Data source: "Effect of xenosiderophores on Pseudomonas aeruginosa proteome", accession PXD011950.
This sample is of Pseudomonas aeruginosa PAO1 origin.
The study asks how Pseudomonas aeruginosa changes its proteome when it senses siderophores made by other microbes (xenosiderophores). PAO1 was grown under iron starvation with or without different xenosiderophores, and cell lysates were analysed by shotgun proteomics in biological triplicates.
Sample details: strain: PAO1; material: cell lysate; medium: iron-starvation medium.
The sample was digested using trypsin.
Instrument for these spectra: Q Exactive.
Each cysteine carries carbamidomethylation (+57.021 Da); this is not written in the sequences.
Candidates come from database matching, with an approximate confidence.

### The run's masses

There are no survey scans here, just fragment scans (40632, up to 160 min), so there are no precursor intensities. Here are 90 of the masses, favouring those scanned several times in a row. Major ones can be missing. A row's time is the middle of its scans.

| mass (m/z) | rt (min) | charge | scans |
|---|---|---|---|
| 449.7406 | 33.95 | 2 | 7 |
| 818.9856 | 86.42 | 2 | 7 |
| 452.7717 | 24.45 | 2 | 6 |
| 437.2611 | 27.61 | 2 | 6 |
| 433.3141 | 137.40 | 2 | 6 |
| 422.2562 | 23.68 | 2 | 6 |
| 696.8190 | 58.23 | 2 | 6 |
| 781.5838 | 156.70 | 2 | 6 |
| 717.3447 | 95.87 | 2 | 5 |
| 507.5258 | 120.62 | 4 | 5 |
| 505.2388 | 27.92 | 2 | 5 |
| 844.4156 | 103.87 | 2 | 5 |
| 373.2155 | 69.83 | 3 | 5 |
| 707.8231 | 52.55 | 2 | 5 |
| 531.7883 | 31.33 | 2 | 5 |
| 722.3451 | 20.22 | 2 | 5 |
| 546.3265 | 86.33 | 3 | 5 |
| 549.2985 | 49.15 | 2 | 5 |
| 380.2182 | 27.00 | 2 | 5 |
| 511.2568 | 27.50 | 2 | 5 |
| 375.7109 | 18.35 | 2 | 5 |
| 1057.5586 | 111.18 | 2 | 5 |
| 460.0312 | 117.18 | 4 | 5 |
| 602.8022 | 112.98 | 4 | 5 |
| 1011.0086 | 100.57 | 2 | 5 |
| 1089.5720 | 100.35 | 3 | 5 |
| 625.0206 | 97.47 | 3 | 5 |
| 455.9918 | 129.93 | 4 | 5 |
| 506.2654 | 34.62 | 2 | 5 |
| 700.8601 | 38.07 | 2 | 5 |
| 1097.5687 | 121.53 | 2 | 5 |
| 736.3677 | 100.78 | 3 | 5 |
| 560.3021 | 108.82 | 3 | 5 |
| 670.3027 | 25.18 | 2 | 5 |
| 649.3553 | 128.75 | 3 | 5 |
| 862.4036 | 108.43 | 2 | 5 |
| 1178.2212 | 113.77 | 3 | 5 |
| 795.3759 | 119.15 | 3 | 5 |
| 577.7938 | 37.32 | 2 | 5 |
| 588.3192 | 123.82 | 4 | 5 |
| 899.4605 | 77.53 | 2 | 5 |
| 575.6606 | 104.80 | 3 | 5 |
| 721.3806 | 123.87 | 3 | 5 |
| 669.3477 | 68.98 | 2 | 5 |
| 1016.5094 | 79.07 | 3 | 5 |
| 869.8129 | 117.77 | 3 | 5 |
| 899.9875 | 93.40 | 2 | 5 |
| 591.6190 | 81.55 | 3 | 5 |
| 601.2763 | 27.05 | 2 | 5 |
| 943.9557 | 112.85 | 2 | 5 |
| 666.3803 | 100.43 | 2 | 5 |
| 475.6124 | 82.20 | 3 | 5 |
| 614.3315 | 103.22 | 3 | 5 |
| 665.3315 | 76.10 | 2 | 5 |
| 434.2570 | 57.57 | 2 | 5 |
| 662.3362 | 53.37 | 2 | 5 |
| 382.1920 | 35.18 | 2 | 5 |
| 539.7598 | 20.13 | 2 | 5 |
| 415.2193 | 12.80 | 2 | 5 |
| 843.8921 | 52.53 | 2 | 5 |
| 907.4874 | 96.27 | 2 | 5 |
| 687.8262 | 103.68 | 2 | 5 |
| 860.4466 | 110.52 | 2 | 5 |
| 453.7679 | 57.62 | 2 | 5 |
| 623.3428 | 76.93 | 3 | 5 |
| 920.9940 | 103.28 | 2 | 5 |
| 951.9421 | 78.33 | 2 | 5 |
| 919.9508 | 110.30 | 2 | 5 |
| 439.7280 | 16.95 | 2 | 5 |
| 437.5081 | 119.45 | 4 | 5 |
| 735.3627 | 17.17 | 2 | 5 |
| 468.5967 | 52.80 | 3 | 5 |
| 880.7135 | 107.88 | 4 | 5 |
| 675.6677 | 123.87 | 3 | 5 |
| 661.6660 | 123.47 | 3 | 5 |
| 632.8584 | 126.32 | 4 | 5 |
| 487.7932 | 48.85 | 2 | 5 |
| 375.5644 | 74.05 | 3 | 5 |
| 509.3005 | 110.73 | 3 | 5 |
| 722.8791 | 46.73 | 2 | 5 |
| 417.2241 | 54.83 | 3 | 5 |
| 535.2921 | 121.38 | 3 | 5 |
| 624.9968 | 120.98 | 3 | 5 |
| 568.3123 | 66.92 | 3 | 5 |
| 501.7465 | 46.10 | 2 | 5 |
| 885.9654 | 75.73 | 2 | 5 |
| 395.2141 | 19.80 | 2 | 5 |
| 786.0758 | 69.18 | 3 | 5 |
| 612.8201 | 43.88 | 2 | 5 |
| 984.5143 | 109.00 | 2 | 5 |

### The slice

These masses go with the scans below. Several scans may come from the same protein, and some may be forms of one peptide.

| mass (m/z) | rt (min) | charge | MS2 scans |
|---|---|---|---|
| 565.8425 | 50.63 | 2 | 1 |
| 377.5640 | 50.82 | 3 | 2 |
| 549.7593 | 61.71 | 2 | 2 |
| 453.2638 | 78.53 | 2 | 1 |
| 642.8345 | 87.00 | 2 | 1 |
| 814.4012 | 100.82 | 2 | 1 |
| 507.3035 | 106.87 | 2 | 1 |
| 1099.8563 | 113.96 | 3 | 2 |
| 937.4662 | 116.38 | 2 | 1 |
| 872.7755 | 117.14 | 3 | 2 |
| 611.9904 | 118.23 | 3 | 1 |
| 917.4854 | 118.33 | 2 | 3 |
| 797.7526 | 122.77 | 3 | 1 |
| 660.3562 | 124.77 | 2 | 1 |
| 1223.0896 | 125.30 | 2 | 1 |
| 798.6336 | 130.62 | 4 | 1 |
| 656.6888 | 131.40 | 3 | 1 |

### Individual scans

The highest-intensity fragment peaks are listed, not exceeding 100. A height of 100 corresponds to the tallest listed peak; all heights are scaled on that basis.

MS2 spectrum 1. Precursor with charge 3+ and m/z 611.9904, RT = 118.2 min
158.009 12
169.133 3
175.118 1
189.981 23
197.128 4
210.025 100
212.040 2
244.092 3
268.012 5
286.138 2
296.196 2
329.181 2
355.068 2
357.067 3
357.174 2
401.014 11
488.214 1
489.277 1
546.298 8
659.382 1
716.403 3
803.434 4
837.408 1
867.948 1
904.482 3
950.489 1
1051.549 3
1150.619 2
Ion assignments:
175.118 → y1
837.408 → y7
950.489 → y8
867.948 → y15++
286.138 → b3
Peptide candidates:
1. VGEVIEEKIESIEFGR (0.90)
Protein: Transcription termination/antitermination protein NusA (nusA, Q9HV54)
Probably mixed in: GADLMPVVFTSGIGSVQR (3+), giving b3 244.092, b4 357.174, b5 488.214, y4 489.277, y5 546.298, y6 659.382, y7 716.403, y8 803.434, y9 904.482, y10 1051.549, y11 1150.619

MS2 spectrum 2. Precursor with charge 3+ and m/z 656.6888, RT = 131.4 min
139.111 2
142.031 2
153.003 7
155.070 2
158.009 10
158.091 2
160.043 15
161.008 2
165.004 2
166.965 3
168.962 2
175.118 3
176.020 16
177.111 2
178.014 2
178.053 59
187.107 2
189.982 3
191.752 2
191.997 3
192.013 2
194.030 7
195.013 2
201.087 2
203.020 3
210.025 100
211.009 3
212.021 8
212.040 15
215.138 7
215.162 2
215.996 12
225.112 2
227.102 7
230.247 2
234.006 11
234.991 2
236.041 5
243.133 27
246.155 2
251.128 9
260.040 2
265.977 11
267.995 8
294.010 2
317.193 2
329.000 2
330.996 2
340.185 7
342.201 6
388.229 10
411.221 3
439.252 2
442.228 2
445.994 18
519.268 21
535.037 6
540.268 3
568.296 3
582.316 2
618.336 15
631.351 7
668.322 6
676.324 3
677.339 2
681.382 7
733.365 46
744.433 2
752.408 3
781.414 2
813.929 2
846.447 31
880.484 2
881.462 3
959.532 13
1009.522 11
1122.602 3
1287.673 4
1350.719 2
Ion assignments:
175.118 → y1
246.155 → y2
317.193 → y3
388.229 → y4
519.268 → y5
618.336 → y6
733.365 → y7
846.447 → y8
959.532 → y9
1287.673 → y12
813.929 → y15++
243.133 → b2
342.201 → b3
439.252 → b4
568.296 → b5
681.382 → b6
881.462 → b8
1009.522 → b9
1122.602 → b10
1350.719 → b12
158.091 → y1-NH3
215.138 → a2
340.185 → internal-PEI
411.221 → internal-PEIA
442.228 → internal-IAEQ
540.268 → internal-PEIAE
668.322 → internal-PEIAEQ
Peptide candidates:
1. IEVPEIAEQLIDVMAAAR (0.99)
Protein: Transcription termination/antitermination protein NusA (nusA, Q9HV54)

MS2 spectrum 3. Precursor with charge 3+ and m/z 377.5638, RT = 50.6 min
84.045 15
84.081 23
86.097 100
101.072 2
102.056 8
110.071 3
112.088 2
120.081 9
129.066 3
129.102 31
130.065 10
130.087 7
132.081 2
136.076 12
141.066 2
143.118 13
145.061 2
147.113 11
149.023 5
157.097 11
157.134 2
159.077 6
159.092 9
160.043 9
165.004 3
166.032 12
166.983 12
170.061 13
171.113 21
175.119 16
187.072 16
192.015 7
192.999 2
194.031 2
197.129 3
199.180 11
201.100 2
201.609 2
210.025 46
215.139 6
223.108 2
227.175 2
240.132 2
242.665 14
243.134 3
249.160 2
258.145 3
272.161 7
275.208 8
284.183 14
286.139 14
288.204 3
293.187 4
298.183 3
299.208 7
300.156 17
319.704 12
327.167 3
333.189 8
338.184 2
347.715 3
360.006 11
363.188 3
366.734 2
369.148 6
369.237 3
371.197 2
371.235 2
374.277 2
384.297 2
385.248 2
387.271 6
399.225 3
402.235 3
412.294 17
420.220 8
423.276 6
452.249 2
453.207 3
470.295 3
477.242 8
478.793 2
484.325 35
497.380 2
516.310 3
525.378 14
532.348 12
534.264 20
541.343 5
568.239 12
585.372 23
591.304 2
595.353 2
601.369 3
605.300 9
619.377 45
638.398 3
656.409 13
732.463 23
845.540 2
Ion assignments:
147.113 → y1
275.208 → y2
374.277 → y3
532.348 → y5
619.377 → y6
732.463 → y7
366.734 → y7++
845.540 → y8
423.276 → y8++
516.310 → y10++
157.097 → b2
286.139 → b3
399.225 → b4
130.087 → y1-NH3
601.369 → y6-H2O
478.793 → y9-H2O++
129.102 → a2
258.145 → a3
300.156 → internal-GEI
84.045 → imm(E-H2O)
84.081 → imm(K-NH3)
86.097 → imm(L/I)
102.056 → imm(E)
Peptide candidates:
1. VGEIISGTVKK (0.99)
Protein: Transcription termination/antitermination protein NusA (nusA, Q9HV54)

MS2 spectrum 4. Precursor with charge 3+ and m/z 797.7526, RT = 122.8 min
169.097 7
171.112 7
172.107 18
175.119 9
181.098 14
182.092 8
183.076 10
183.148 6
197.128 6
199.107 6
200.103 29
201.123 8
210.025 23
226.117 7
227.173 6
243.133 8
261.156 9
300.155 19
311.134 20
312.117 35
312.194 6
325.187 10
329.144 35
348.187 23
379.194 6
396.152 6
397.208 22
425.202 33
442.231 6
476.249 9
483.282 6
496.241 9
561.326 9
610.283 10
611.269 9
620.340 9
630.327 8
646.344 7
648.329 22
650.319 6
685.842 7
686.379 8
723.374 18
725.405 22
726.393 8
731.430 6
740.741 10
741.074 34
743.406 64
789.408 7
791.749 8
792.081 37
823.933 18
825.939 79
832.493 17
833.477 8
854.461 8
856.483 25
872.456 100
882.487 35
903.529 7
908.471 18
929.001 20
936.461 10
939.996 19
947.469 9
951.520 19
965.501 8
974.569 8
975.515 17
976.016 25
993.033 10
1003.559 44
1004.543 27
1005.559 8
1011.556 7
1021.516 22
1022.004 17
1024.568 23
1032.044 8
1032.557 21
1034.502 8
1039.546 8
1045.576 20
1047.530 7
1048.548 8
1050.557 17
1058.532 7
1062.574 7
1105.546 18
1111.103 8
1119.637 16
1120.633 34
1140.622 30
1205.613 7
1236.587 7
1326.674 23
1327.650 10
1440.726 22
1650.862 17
Ion assignments:
261.156 → y2
348.187 → y3
476.249 → y4
686.379 → y6
743.406 → y7
856.483 → y8
1003.559 → y9
1140.622 → y10
1326.674 → y11
1440.726 → y12
1650.862 → y14
825.939 → y14++
882.487 → y15++
939.996 → y16++
975.515 → y17++
1032.044 → y18++
200.103 → b2
329.144 → b3
442.231 → b4
951.520 → b9
725.405 → y7-H2O
182.092 → b2-H2O
183.076 → b2-NH3
311.134 → b3-H2O
312.117 → b3-NH3
425.202 → b4-NH3
496.241 → b5-NH3
610.283 → b6-H2O
611.269 → b6-NH3
723.374 → b7-H2O
1047.530 → b10-H2O
1048.548 → b10-NH3
685.842 → b12-H2O++
172.107 → a2
791.749 → precursor-H2O+++
792.081 → precursor-NH3+++
171.112 → internal-IG
243.133 → internal-EL
300.155 → internal-LAD
325.187 → internal-PLN
397.208 → internal-ADLP
976.016 → y17++ 13C
Peptide candidates:
1. QAELADLPLNWHFIGPIQSNK (0.99)
Protein: Pyridoxal phosphate homeostasis protein (PA0394, P24562)

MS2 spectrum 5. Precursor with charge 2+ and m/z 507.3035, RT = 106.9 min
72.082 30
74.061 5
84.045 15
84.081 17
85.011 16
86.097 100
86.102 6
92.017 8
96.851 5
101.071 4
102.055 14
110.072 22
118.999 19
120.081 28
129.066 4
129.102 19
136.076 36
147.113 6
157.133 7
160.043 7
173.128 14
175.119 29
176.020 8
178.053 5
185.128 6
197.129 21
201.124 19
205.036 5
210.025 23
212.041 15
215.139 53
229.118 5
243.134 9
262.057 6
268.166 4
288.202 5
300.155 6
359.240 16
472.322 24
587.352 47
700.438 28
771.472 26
Ion assignments:
175.119 → y1
288.202 → y2
359.240 → y3
472.322 → y4
587.352 → y5
700.438 → y6
771.472 → y7
243.134 → b2
102.055 → a1
215.139 → a2
157.133 → internal-LA-CO
185.128 → internal-LA
201.124 → internal-LD-CO
229.118 → internal-LD
300.155 → internal-ALD
84.045 → imm(E-H2O)
86.097 → imm(L/I)
Peptide candidates:
1. ELALDLALR (0.99)
Protein: Transcription termination/antitermination protein NusA (nusA, Q9HV54)

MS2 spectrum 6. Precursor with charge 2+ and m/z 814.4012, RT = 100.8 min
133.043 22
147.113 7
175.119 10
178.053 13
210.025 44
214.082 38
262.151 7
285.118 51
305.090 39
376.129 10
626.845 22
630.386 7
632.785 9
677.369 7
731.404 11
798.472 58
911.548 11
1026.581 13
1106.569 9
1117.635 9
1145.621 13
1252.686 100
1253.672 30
Ion assignments:
147.113 → y1
630.386 → y6
798.472 → y8
911.548 → y9
1026.581 → y10
1252.686 → y12
626.845 → y12++
305.090 → b3
376.129 → b4
133.043 → imm(C(cam))
Peptide candidates:
1. SGCAPEDLPALAEAVK (0.90)
Protein: Pyridoxal phosphate homeostasis protein (PA0394, P24562)

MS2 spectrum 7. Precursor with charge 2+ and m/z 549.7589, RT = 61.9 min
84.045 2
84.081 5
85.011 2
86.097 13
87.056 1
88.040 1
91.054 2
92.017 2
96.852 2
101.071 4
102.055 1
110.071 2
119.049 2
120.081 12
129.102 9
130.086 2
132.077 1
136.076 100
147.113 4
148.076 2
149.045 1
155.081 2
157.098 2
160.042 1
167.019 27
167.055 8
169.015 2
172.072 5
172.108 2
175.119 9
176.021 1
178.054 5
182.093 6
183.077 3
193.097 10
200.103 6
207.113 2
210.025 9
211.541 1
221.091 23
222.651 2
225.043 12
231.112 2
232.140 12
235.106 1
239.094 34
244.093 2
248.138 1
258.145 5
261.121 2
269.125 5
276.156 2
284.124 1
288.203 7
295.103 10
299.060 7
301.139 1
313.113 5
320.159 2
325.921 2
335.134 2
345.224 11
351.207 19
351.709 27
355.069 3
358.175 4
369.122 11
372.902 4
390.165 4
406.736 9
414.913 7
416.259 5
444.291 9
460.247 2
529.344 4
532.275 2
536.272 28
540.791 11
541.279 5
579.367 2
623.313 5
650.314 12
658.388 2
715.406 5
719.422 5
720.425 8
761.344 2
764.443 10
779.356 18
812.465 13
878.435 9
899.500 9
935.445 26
Ion assignments:
147.113 → y1
276.156 → y2
536.272 → y4
650.314 → y5
779.356 → y6
878.435 → y7
935.445 → y8
221.091 → b2
320.159 → b3
129.102 → y1-H2O
130.086 → y1-NH3
258.145 → y2-H2O
761.344 → y6-H2O
193.097 → a2
390.165 → internal-PYE
84.045 → imm(E-H2O)
84.081 → imm(K-NH3)
87.056 → imm(N)
102.055 → imm(E)
136.076 → imm(Y)
Peptide candidates:
1. YGVENPYEK (0.99)
Protein: Adenylosuccinate lyase (purB, Q9I0K9)

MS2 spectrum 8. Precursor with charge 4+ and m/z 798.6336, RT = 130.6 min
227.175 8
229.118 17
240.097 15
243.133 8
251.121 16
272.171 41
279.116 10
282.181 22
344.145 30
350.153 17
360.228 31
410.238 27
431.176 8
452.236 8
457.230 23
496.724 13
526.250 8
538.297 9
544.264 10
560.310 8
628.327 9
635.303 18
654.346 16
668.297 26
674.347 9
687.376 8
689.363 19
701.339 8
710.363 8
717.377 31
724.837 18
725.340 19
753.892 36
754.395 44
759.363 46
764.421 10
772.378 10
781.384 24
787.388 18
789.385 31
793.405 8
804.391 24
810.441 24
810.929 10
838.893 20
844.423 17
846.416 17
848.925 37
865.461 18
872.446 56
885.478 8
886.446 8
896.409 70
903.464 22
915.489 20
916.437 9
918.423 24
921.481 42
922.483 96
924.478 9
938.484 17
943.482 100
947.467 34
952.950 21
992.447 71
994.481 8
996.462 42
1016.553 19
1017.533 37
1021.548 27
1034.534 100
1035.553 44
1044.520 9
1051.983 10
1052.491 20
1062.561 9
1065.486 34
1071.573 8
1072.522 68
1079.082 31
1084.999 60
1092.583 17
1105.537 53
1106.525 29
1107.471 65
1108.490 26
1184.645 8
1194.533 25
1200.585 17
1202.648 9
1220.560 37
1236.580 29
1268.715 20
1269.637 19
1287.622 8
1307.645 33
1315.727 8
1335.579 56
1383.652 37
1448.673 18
Ion assignments:
560.310 → y5
689.363 → y6
804.391 → y7
992.447 → y9
496.724 → y9++
1107.471 → y10
1220.560 → y11
1335.579 → y12
668.297 → y12++
1448.673 → y13
724.837 → y13++
781.384 → y14++
838.893 → y15++
896.409 → y16++
952.950 → y17++
996.462 → y18++
759.363 → b7
872.446 → b8
943.482 → b9
1072.522 → b10
1200.585 → b11
1287.622 → b12
772.378 → y14-H2O++
1051.983 → y19-NH3++
635.303 → b12-H2O++
915.489 → a9
344.145 → internal-IDD
431.176 → internal-SIDD
457.230 → internal-IDDL
725.340 → y13++ 13C
1052.491 → y19-NH3++ 13C
Peptide candidates:
1. GVTTREDLAEQSIDDLLDIDGMDEERAGK (0.99)
Protein: Transcription termination/antitermination protein NusA (nusA, Q9HV54)
Probably mixed in: QAGVHIESVLPALQQLAQGGTAVGTGINAHPR (4+), giving y2 272.171, y7 764.421, y8 865.461, b9 921.481, y9 922.483, y10 1021.548, y11 1092.583, b12 1202.648

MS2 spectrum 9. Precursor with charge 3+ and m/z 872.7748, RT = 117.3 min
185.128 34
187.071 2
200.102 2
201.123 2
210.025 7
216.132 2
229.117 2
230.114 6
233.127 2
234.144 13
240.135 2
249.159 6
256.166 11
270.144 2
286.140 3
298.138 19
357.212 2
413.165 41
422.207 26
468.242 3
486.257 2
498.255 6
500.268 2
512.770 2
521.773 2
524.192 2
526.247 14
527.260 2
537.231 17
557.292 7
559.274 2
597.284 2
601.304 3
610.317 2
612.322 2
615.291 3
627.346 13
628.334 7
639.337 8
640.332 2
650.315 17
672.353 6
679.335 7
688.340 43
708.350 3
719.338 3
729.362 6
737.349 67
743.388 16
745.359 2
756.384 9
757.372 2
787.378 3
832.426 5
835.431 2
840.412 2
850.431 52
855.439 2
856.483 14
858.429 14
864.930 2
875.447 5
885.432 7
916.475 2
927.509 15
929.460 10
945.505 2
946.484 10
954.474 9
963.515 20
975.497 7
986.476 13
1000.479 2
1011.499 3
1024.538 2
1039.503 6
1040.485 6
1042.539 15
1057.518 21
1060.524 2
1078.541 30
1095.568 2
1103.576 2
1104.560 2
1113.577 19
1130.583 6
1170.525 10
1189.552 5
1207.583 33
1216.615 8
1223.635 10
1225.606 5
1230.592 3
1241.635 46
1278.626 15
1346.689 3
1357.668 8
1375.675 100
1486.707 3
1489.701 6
Ion assignments:
234.144 → y2
422.207 → y4
537.231 → y5
650.315 → y6
737.349 → y7
850.431 → y8
963.515 → y9
1078.541 → y10
1207.583 → y11
1278.626 → y12
1375.675 → y13
688.340 → y13++
185.128 → b2
256.166 → b3
357.212 → b4
486.257 → b5
615.291 → b6
743.388 → b7
856.483 → b8
927.509 → b9
1042.539 → b10
521.773 → b10++
1113.577 → b11
557.292 → b11++
1241.635 → b12
216.132 → y2-H2O
719.338 → y7-H2O
832.426 → y8-H2O
945.505 → y9-H2O
946.484 → y9-NH3
1060.524 → y10-H2O
1357.668 → y13-H2O
679.335 → y13-H2O++
1486.707 → y14-NH3
1057.518 → y20-NH3++
468.242 → b5-H2O
597.284 → b6-H2O
1024.538 → b10-H2O
512.770 → b10-H2O++
1095.568 → b11-H2O
1223.635 → b12-H2O
612.322 → b12-H2O++
187.071 → internal-AD
200.102 → internal-AQ
201.123 → internal-LS
229.117 → internal-DL
286.140 → internal-LDG
298.138 → internal-PAE
413.165 → internal-PAED
500.268 → internal-EEKL
526.247 → internal-PAEDL
639.337 → internal-PAEDLL
Peptide candidates:
1. AIATEEKLADAQPAEDLLSLDGMSK (0.99)
Protein: Transcription termination/antitermination protein NusA (nusA, Q9HV54)

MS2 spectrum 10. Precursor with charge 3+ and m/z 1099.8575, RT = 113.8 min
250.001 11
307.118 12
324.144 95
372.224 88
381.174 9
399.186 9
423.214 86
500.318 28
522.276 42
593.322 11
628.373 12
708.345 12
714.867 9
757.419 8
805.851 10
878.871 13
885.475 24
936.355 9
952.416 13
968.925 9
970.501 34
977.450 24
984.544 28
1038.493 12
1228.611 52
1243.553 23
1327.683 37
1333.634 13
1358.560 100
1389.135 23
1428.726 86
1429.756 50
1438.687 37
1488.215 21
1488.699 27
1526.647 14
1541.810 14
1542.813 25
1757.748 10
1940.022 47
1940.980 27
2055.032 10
Ion assignments:
372.224 → y4
500.318 → y5
628.373 → y6
757.419 → y7
885.475 → y8
984.544 → y9
1228.611 → y11
1327.683 → y12
1428.726 → y13
714.867 → y13++
1541.810 → y14
970.501 → y18++
2055.032 → y19
324.144 → b2
423.214 → b3
522.276 → b4
593.322 → b5
708.345 → b6
952.416 → b8
1358.560 → b11
1526.647 → b13
878.871 → b15++
399.186 → internal-PATE
1542.813 → y14 13C
Peptide candidates:
1. WHVVADEDYQDPATEITVEDVQEQKPGAK (0.99)
Protein: Transcription termination/antitermination protein NusA (nusA, Q9HV54)

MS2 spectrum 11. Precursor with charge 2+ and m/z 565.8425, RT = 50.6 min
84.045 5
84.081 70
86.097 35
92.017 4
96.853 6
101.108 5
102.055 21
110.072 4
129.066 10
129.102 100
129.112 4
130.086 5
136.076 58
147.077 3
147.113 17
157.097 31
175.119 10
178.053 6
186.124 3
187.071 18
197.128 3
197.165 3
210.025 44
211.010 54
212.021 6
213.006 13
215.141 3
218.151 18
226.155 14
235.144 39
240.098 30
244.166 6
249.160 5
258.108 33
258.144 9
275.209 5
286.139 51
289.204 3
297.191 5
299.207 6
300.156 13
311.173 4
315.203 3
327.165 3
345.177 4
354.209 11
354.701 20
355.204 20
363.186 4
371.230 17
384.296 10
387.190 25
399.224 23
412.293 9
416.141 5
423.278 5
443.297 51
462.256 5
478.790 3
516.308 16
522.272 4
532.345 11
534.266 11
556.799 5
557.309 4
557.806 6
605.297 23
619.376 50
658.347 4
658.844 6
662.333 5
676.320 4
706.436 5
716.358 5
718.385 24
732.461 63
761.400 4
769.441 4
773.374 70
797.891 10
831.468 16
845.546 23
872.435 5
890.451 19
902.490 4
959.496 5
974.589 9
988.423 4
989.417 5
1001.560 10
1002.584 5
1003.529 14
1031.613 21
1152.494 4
Same neutral mass as scan 3, in a different charge state and at about the same time. Shared peaks include that scan's y1, y2, y5, y6, y7, y8, y8++ and y10++.
Ion assignments:
147.113 → y1
275.209 → y2
532.345 → y5
619.376 → y6
732.461 → y7
845.546 → y8
423.278 → y8++
974.589 → y9
1031.613 → y10
516.308 → y10++
157.097 → b2
286.139 → b3
399.224 → b4
130.086 → y1-NH3
478.790 → y9-H2O++
129.102 → a2
258.144 → a3
300.156 → internal-GEI
345.177 → internal-SGTV
84.045 → imm(E-H2O)
84.081 → imm(K-NH3)
86.097 → imm(L/I)
101.108 → imm(K)
102.055 → imm(E)
Peptide candidates:
1. VGEIISGTVKK (0.99)
Protein: Transcription termination/antitermination protein NusA (nusA, Q9HV54)
Probably mixed in: KLEVAEVSEK (2+), giving y3 363.186, b3 371.230, y4 462.256, y6 662.333, y7 761.400, b7 769.441, y8 890.451, y9 1003.529

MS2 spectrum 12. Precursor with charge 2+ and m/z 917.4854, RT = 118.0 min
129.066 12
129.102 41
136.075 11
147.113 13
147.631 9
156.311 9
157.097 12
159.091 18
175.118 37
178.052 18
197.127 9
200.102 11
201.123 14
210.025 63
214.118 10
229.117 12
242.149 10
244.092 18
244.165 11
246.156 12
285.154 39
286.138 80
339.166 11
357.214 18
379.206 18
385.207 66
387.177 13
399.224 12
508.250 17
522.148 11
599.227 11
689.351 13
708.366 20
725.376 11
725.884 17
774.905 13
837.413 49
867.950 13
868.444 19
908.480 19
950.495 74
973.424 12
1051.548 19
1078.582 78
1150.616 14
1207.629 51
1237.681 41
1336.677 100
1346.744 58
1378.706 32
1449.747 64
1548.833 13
The same neutral mass as scan 1, at another charge and at about the same time. Shared peaks include that scan's b3, y1, y7, y8 and y15++.
Ion assignments:
175.118 → y1
379.206 → y3
508.250 → y4
708.366 → y6
837.413 → y7
950.495 → y8
1078.582 → y9
1207.629 → y10
1336.677 → y11
1449.747 → y12
725.376 → y12++
1548.833 → y13
774.905 → y13++
867.950 → y15++
157.097 → b2
286.138 → b3
385.207 → b4
129.102 → a2
357.214 → a4
908.480 → precursor-H2O++
201.123 → internal-SI
229.117 → internal-EV
399.224 → internal-GEVI
725.884 → y12++ 13C
868.444 → y15++ 13C
Peptide candidates:
1. VGEVIEEKIESIEFGR (0.99)
Protein: Transcription termination/antitermination protein NusA (nusA, Q9HV54)
Probably mixed in: GADLMPVVFTSGIGSVQR (2+), giving b2 129.066, b3 244.092, y10 1051.548, y11 1150.616, y13 1346.744

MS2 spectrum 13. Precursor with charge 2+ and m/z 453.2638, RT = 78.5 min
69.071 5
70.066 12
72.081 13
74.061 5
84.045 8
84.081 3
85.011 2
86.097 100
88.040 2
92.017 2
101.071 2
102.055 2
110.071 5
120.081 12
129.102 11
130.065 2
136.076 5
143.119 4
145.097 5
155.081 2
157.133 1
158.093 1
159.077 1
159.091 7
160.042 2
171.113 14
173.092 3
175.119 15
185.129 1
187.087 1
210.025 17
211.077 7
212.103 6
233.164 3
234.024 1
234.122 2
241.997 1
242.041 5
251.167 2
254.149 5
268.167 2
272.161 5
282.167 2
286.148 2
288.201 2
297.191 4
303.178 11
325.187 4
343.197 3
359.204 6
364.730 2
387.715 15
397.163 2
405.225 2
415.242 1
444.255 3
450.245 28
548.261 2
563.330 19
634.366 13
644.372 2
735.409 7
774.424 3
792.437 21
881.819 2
Ion assignments:
175.119 → y1
303.178 → y3
450.245 → y4
563.330 → y5
282.167 → y5++
634.366 → y6
735.409 → y7
792.437 → y8
171.113 → b2
272.161 → b3
343.197 → b4
158.093 → y1-NH3
286.148 → y3-NH3
359.204 → y7-H2O++
774.424 → y8-H2O
387.715 → y8-H2O++
254.149 → b3-H2O
325.187 → b4-H2O
143.119 → a2
444.255 → precursor-H2O++
145.097 → internal-TA-CO
155.081 → internal-TA-H2O
157.133 → internal-AL-CO
159.077 → internal-GT
173.092 → internal-TA
185.129 → internal-AL
74.061 → imm(T)
86.097 → imm(L/I)
120.081 → imm(F)
Peptide candidates:
1. IGTALFGAR (0.99)
Protein: Pyridoxal phosphate homeostasis protein (PA0394, P24562)

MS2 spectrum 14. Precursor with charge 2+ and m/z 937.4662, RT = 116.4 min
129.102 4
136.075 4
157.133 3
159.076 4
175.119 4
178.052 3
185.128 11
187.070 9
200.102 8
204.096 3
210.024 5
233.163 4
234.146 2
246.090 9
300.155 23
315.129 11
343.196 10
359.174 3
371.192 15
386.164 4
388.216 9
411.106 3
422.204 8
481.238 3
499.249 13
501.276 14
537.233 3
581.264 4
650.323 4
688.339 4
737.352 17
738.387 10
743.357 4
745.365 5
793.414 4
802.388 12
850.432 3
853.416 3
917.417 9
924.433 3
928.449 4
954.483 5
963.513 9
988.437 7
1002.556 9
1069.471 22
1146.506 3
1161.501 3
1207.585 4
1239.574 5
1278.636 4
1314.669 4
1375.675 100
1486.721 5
Relative to scan 9, this peptide measures about 742.38 Da lighter. Shared peaks include that scan's y6, y7, y8, y9, y11, y12, y13 and y13++. Moved by the same mass: that scan's b9 to 185.128 (b2 here), b10 to 300.155 (b3 here), b11 to 371.192 (b4 here), b12 to 499.249 (b5 here).
Ion assignments:
234.146 → y2
422.204 → y4
537.233 → y5
650.323 → y6
737.352 → y7
850.432 → y8
963.513 → y9
1207.585 → y11
1278.636 → y12
1375.675 → y13
688.339 → y13++
185.128 → b2
300.155 → b3
371.192 → b4
499.249 → b5
129.102 → y1-H2O
1486.721 → y14-NH3
743.357 → y14-H2O++
481.238 → b5-H2O
157.133 → a2
343.196 → a4
928.449 → precursor-H2O++
159.076 → internal-AD-CO
187.070 → internal-AD
200.102 → internal-AQ
315.129 → internal-DAQ
386.164 → internal-ADAQ
Peptide candidates:
1. LADAQPAEDLLSLDGMSK (0.99)
Protein: Transcription termination/antitermination protein NusA (nusA, Q9HV54)

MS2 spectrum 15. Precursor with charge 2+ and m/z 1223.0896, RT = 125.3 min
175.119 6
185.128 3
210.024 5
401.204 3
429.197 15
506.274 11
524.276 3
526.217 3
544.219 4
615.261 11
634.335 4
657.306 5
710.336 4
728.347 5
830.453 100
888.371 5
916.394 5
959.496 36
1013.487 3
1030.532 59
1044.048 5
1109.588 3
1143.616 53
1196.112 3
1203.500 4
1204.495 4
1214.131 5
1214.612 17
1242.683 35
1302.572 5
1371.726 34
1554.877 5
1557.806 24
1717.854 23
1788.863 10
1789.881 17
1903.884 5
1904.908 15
Ion assignments:
175.119 → y1
506.274 → y4
634.335 → y5
830.453 → y7
959.496 → y8
1030.532 → y9
1143.616 → y10
1242.683 → y11
1371.726 → y12
1557.806 → y13
1717.854 → y14
1788.863 → y15
1903.884 → y16
185.128 → b2
429.197 → b4
657.306 → b6
728.347 → b7
888.371 → b8
1203.500 → b10
1302.572 → b11
524.276 → b5-H2O
710.336 → b7-H2O
401.204 → a4
1204.495 → b10 13C
1789.881 → y15 13C
Peptide candidates:
1. IAEDLDACWEVLAEPVQTVMR (0.99)
Protein: Adenylosuccinate lyase (purB, Q9I0K9)

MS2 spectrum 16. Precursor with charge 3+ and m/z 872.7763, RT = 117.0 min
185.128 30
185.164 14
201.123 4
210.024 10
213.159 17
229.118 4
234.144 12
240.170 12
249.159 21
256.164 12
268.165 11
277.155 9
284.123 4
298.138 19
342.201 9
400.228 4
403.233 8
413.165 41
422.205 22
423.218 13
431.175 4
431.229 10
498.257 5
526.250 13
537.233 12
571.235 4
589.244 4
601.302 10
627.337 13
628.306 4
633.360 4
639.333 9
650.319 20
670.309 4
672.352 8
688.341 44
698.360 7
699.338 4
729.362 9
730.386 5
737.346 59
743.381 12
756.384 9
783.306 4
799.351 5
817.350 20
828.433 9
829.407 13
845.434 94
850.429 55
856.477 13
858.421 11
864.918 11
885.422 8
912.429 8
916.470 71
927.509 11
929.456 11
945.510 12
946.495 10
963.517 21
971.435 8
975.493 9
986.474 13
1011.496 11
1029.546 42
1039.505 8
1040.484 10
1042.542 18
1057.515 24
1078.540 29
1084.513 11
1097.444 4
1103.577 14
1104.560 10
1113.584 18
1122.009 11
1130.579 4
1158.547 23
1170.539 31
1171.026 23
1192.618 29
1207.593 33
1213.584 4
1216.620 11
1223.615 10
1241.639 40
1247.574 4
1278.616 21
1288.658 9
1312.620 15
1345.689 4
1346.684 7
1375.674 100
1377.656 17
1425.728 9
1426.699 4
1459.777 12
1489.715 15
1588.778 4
Same precursor as scan 9 and at about the same time. Recurring here: scan 9's y7, y8, y9, y10, y11, y12, y13 and y13++.
Ion assignments:
234.144 → y2
422.205 → y4
537.233 → y5
650.319 → y6
737.346 → y7
850.429 → y8
963.517 → y9
1078.540 → y10
1207.593 → y11
1278.616 → y12
1375.674 → y13
688.341 → y13++
185.128 → b2
256.164 → b3
743.381 → b7
856.477 → b8
927.509 → b9
1042.542 → b10
1113.584 → b11
1241.639 → b12
945.510 → y9-H2O
946.495 → y9-NH3
1057.515 → y20-NH3++
1223.615 → b12-H2O
975.493 → b19-NH3++
201.123 → internal-LS
229.118 → internal-DL
298.138 → internal-PAE
342.201 → internal-DLL
413.165 → internal-PAED
431.175 → internal-ATEE
526.250 → internal-PAEDL
639.333 → internal-PAEDLL
Peptide candidates:
1. AIATEEKLADAQPAEDLLSLDGMSK (0.99)
Protein: Transcription termination/antitermination protein NusA (nusA, Q9HV54)

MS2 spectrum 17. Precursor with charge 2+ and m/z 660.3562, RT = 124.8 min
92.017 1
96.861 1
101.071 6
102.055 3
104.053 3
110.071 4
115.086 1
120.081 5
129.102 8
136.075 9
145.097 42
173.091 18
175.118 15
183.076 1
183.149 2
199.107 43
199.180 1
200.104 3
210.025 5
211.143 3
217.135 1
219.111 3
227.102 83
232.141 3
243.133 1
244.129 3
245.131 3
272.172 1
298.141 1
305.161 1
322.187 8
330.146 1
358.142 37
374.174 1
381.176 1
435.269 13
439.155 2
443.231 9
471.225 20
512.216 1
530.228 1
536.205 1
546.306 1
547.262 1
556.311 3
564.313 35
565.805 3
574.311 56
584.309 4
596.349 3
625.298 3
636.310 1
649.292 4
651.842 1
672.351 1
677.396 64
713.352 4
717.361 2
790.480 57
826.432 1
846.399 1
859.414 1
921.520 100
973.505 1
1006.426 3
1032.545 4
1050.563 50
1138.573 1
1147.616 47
Ion assignments:
175.118 → y1
322.187 → y2
435.269 → y3
564.313 → y4
677.396 → y5
790.480 → y6
921.520 → y7
1050.563 → y8
1147.616 → y9
574.311 → y9++
173.091 → b2
530.228 → b5
305.161 → y2-NH3
546.306 → y4-H2O
1032.545 → y8-H2O
381.176 → b4-H2O
512.216 → b5-H2O
625.298 → b6-H2O
145.097 → a2
651.842 → precursor-NH3++
199.107 → internal-PE-CO
217.135 → internal-ML-CO
227.102 → internal-PE
243.133 → internal-IE
245.131 → internal-ML
298.141 → internal-APE
358.142 → internal-PEM
374.174 → internal-EML
471.225 → internal-PEML
584.309 → internal-PEMLI
713.352 → internal-PEMLIE
102.055 → imm(E)
104.053 → imm(M)
120.081 → imm(F)
Peptide candidates:
1. TAPEMLIELFR (0.99)
Protein: Transcription termination/antitermination protein NusA (nusA, Q9HV54)

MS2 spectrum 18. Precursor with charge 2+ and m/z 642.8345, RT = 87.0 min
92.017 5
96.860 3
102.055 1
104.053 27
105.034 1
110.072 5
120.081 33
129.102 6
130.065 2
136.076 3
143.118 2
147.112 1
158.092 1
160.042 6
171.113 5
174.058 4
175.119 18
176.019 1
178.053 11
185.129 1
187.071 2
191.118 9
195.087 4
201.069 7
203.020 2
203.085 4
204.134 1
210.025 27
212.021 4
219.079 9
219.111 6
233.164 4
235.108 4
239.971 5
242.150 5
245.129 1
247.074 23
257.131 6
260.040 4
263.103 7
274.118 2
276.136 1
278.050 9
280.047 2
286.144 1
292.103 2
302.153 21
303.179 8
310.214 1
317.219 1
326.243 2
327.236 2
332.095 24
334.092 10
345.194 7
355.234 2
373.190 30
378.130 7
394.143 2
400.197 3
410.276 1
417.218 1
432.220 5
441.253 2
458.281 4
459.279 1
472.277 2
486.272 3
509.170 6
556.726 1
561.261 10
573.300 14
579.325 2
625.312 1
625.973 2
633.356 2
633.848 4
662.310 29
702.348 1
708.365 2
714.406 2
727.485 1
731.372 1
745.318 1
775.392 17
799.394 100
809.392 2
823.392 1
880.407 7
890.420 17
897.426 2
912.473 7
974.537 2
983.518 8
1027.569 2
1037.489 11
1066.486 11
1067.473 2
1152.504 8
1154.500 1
Ion assignments:
175.119 → y1
573.300 → y5
702.348 → y6
799.394 → y7
400.197 → y7++
912.473 → y8
983.518 → y9
171.113 → b2
302.153 → b3
373.190 → b4
486.272 → b5
158.092 → y1-NH3
143.118 → a2
345.194 → a4
458.281 → a5
102.055 → imm(E)
104.053 → imm(M)
Peptide candidates:
1. GLMAIPEPTAER (0.99)
Protein: Pyridoxal phosphate homeostasis protein (PA0394, P24562)

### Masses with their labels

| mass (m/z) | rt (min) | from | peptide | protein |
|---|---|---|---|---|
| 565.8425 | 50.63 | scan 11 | VGEIISGTVKK | nusA |
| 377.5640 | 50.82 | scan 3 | VGEIISGTVKK | nusA |
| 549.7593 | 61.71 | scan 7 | YGVENPYEK | purB |
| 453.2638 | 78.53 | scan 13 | IGTALFGAR | PA0394 |
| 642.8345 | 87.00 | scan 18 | GLMAIPEPTAER | PA0394 |
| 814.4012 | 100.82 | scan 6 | SGCAPEDLPALAEAVK | PA0394 |
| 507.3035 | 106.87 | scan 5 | ELALDLALR | nusA |
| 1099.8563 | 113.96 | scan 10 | WHVVADEDYQDPATEITVEDVQEQKPGAK | nusA |
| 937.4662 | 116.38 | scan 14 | LADAQPAEDLLSLDGMSK | nusA |
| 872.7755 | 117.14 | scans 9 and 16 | AIATEEKLADAQPAEDLLSLDGMSK | nusA |
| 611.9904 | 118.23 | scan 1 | VGEVIEEKIESIEFGR | nusA |
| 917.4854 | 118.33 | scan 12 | VGEVIEEKIESIEFGR | nusA |
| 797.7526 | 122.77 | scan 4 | QAELADLPLNWHFIGPIQSNK | PA0394 |
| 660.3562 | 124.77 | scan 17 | TAPEMLIELFR | nusA |
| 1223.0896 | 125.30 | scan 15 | IAEDLDACWEVLAEPVQTVMR | purB |
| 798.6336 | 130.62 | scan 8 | GVTTREDLAEQSIDDLLDIDGMDEERAGK | nusA |
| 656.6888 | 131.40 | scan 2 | IEVPEIAEQLIDVMAAAR | nusA |

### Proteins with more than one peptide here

- Scans 1, 2, 3, 5, 8, 9, 10, 11, 12, 14, 16 and 17: 9 peptides of Transcription termination/antitermination protein NusA (nusA, Q9HV54). These scans cover residues 62-106, 136-146, 202-230 and 420-482 of its 493 residues.
- Scans 4, 6, 13 and 18: 4 peptides of Pyridoxal phosphate homeostasis protein (PA0394, P24562). These scans cover residues 66-86, 135-150, 159-170 and 215-223 of its 230 residues.
- Scans 7 and 15: 2 peptides of Adenylosuccinate lyase (purB, Q9I0K9). These scans cover residues 375-395 and 397-405 of its 456 residues.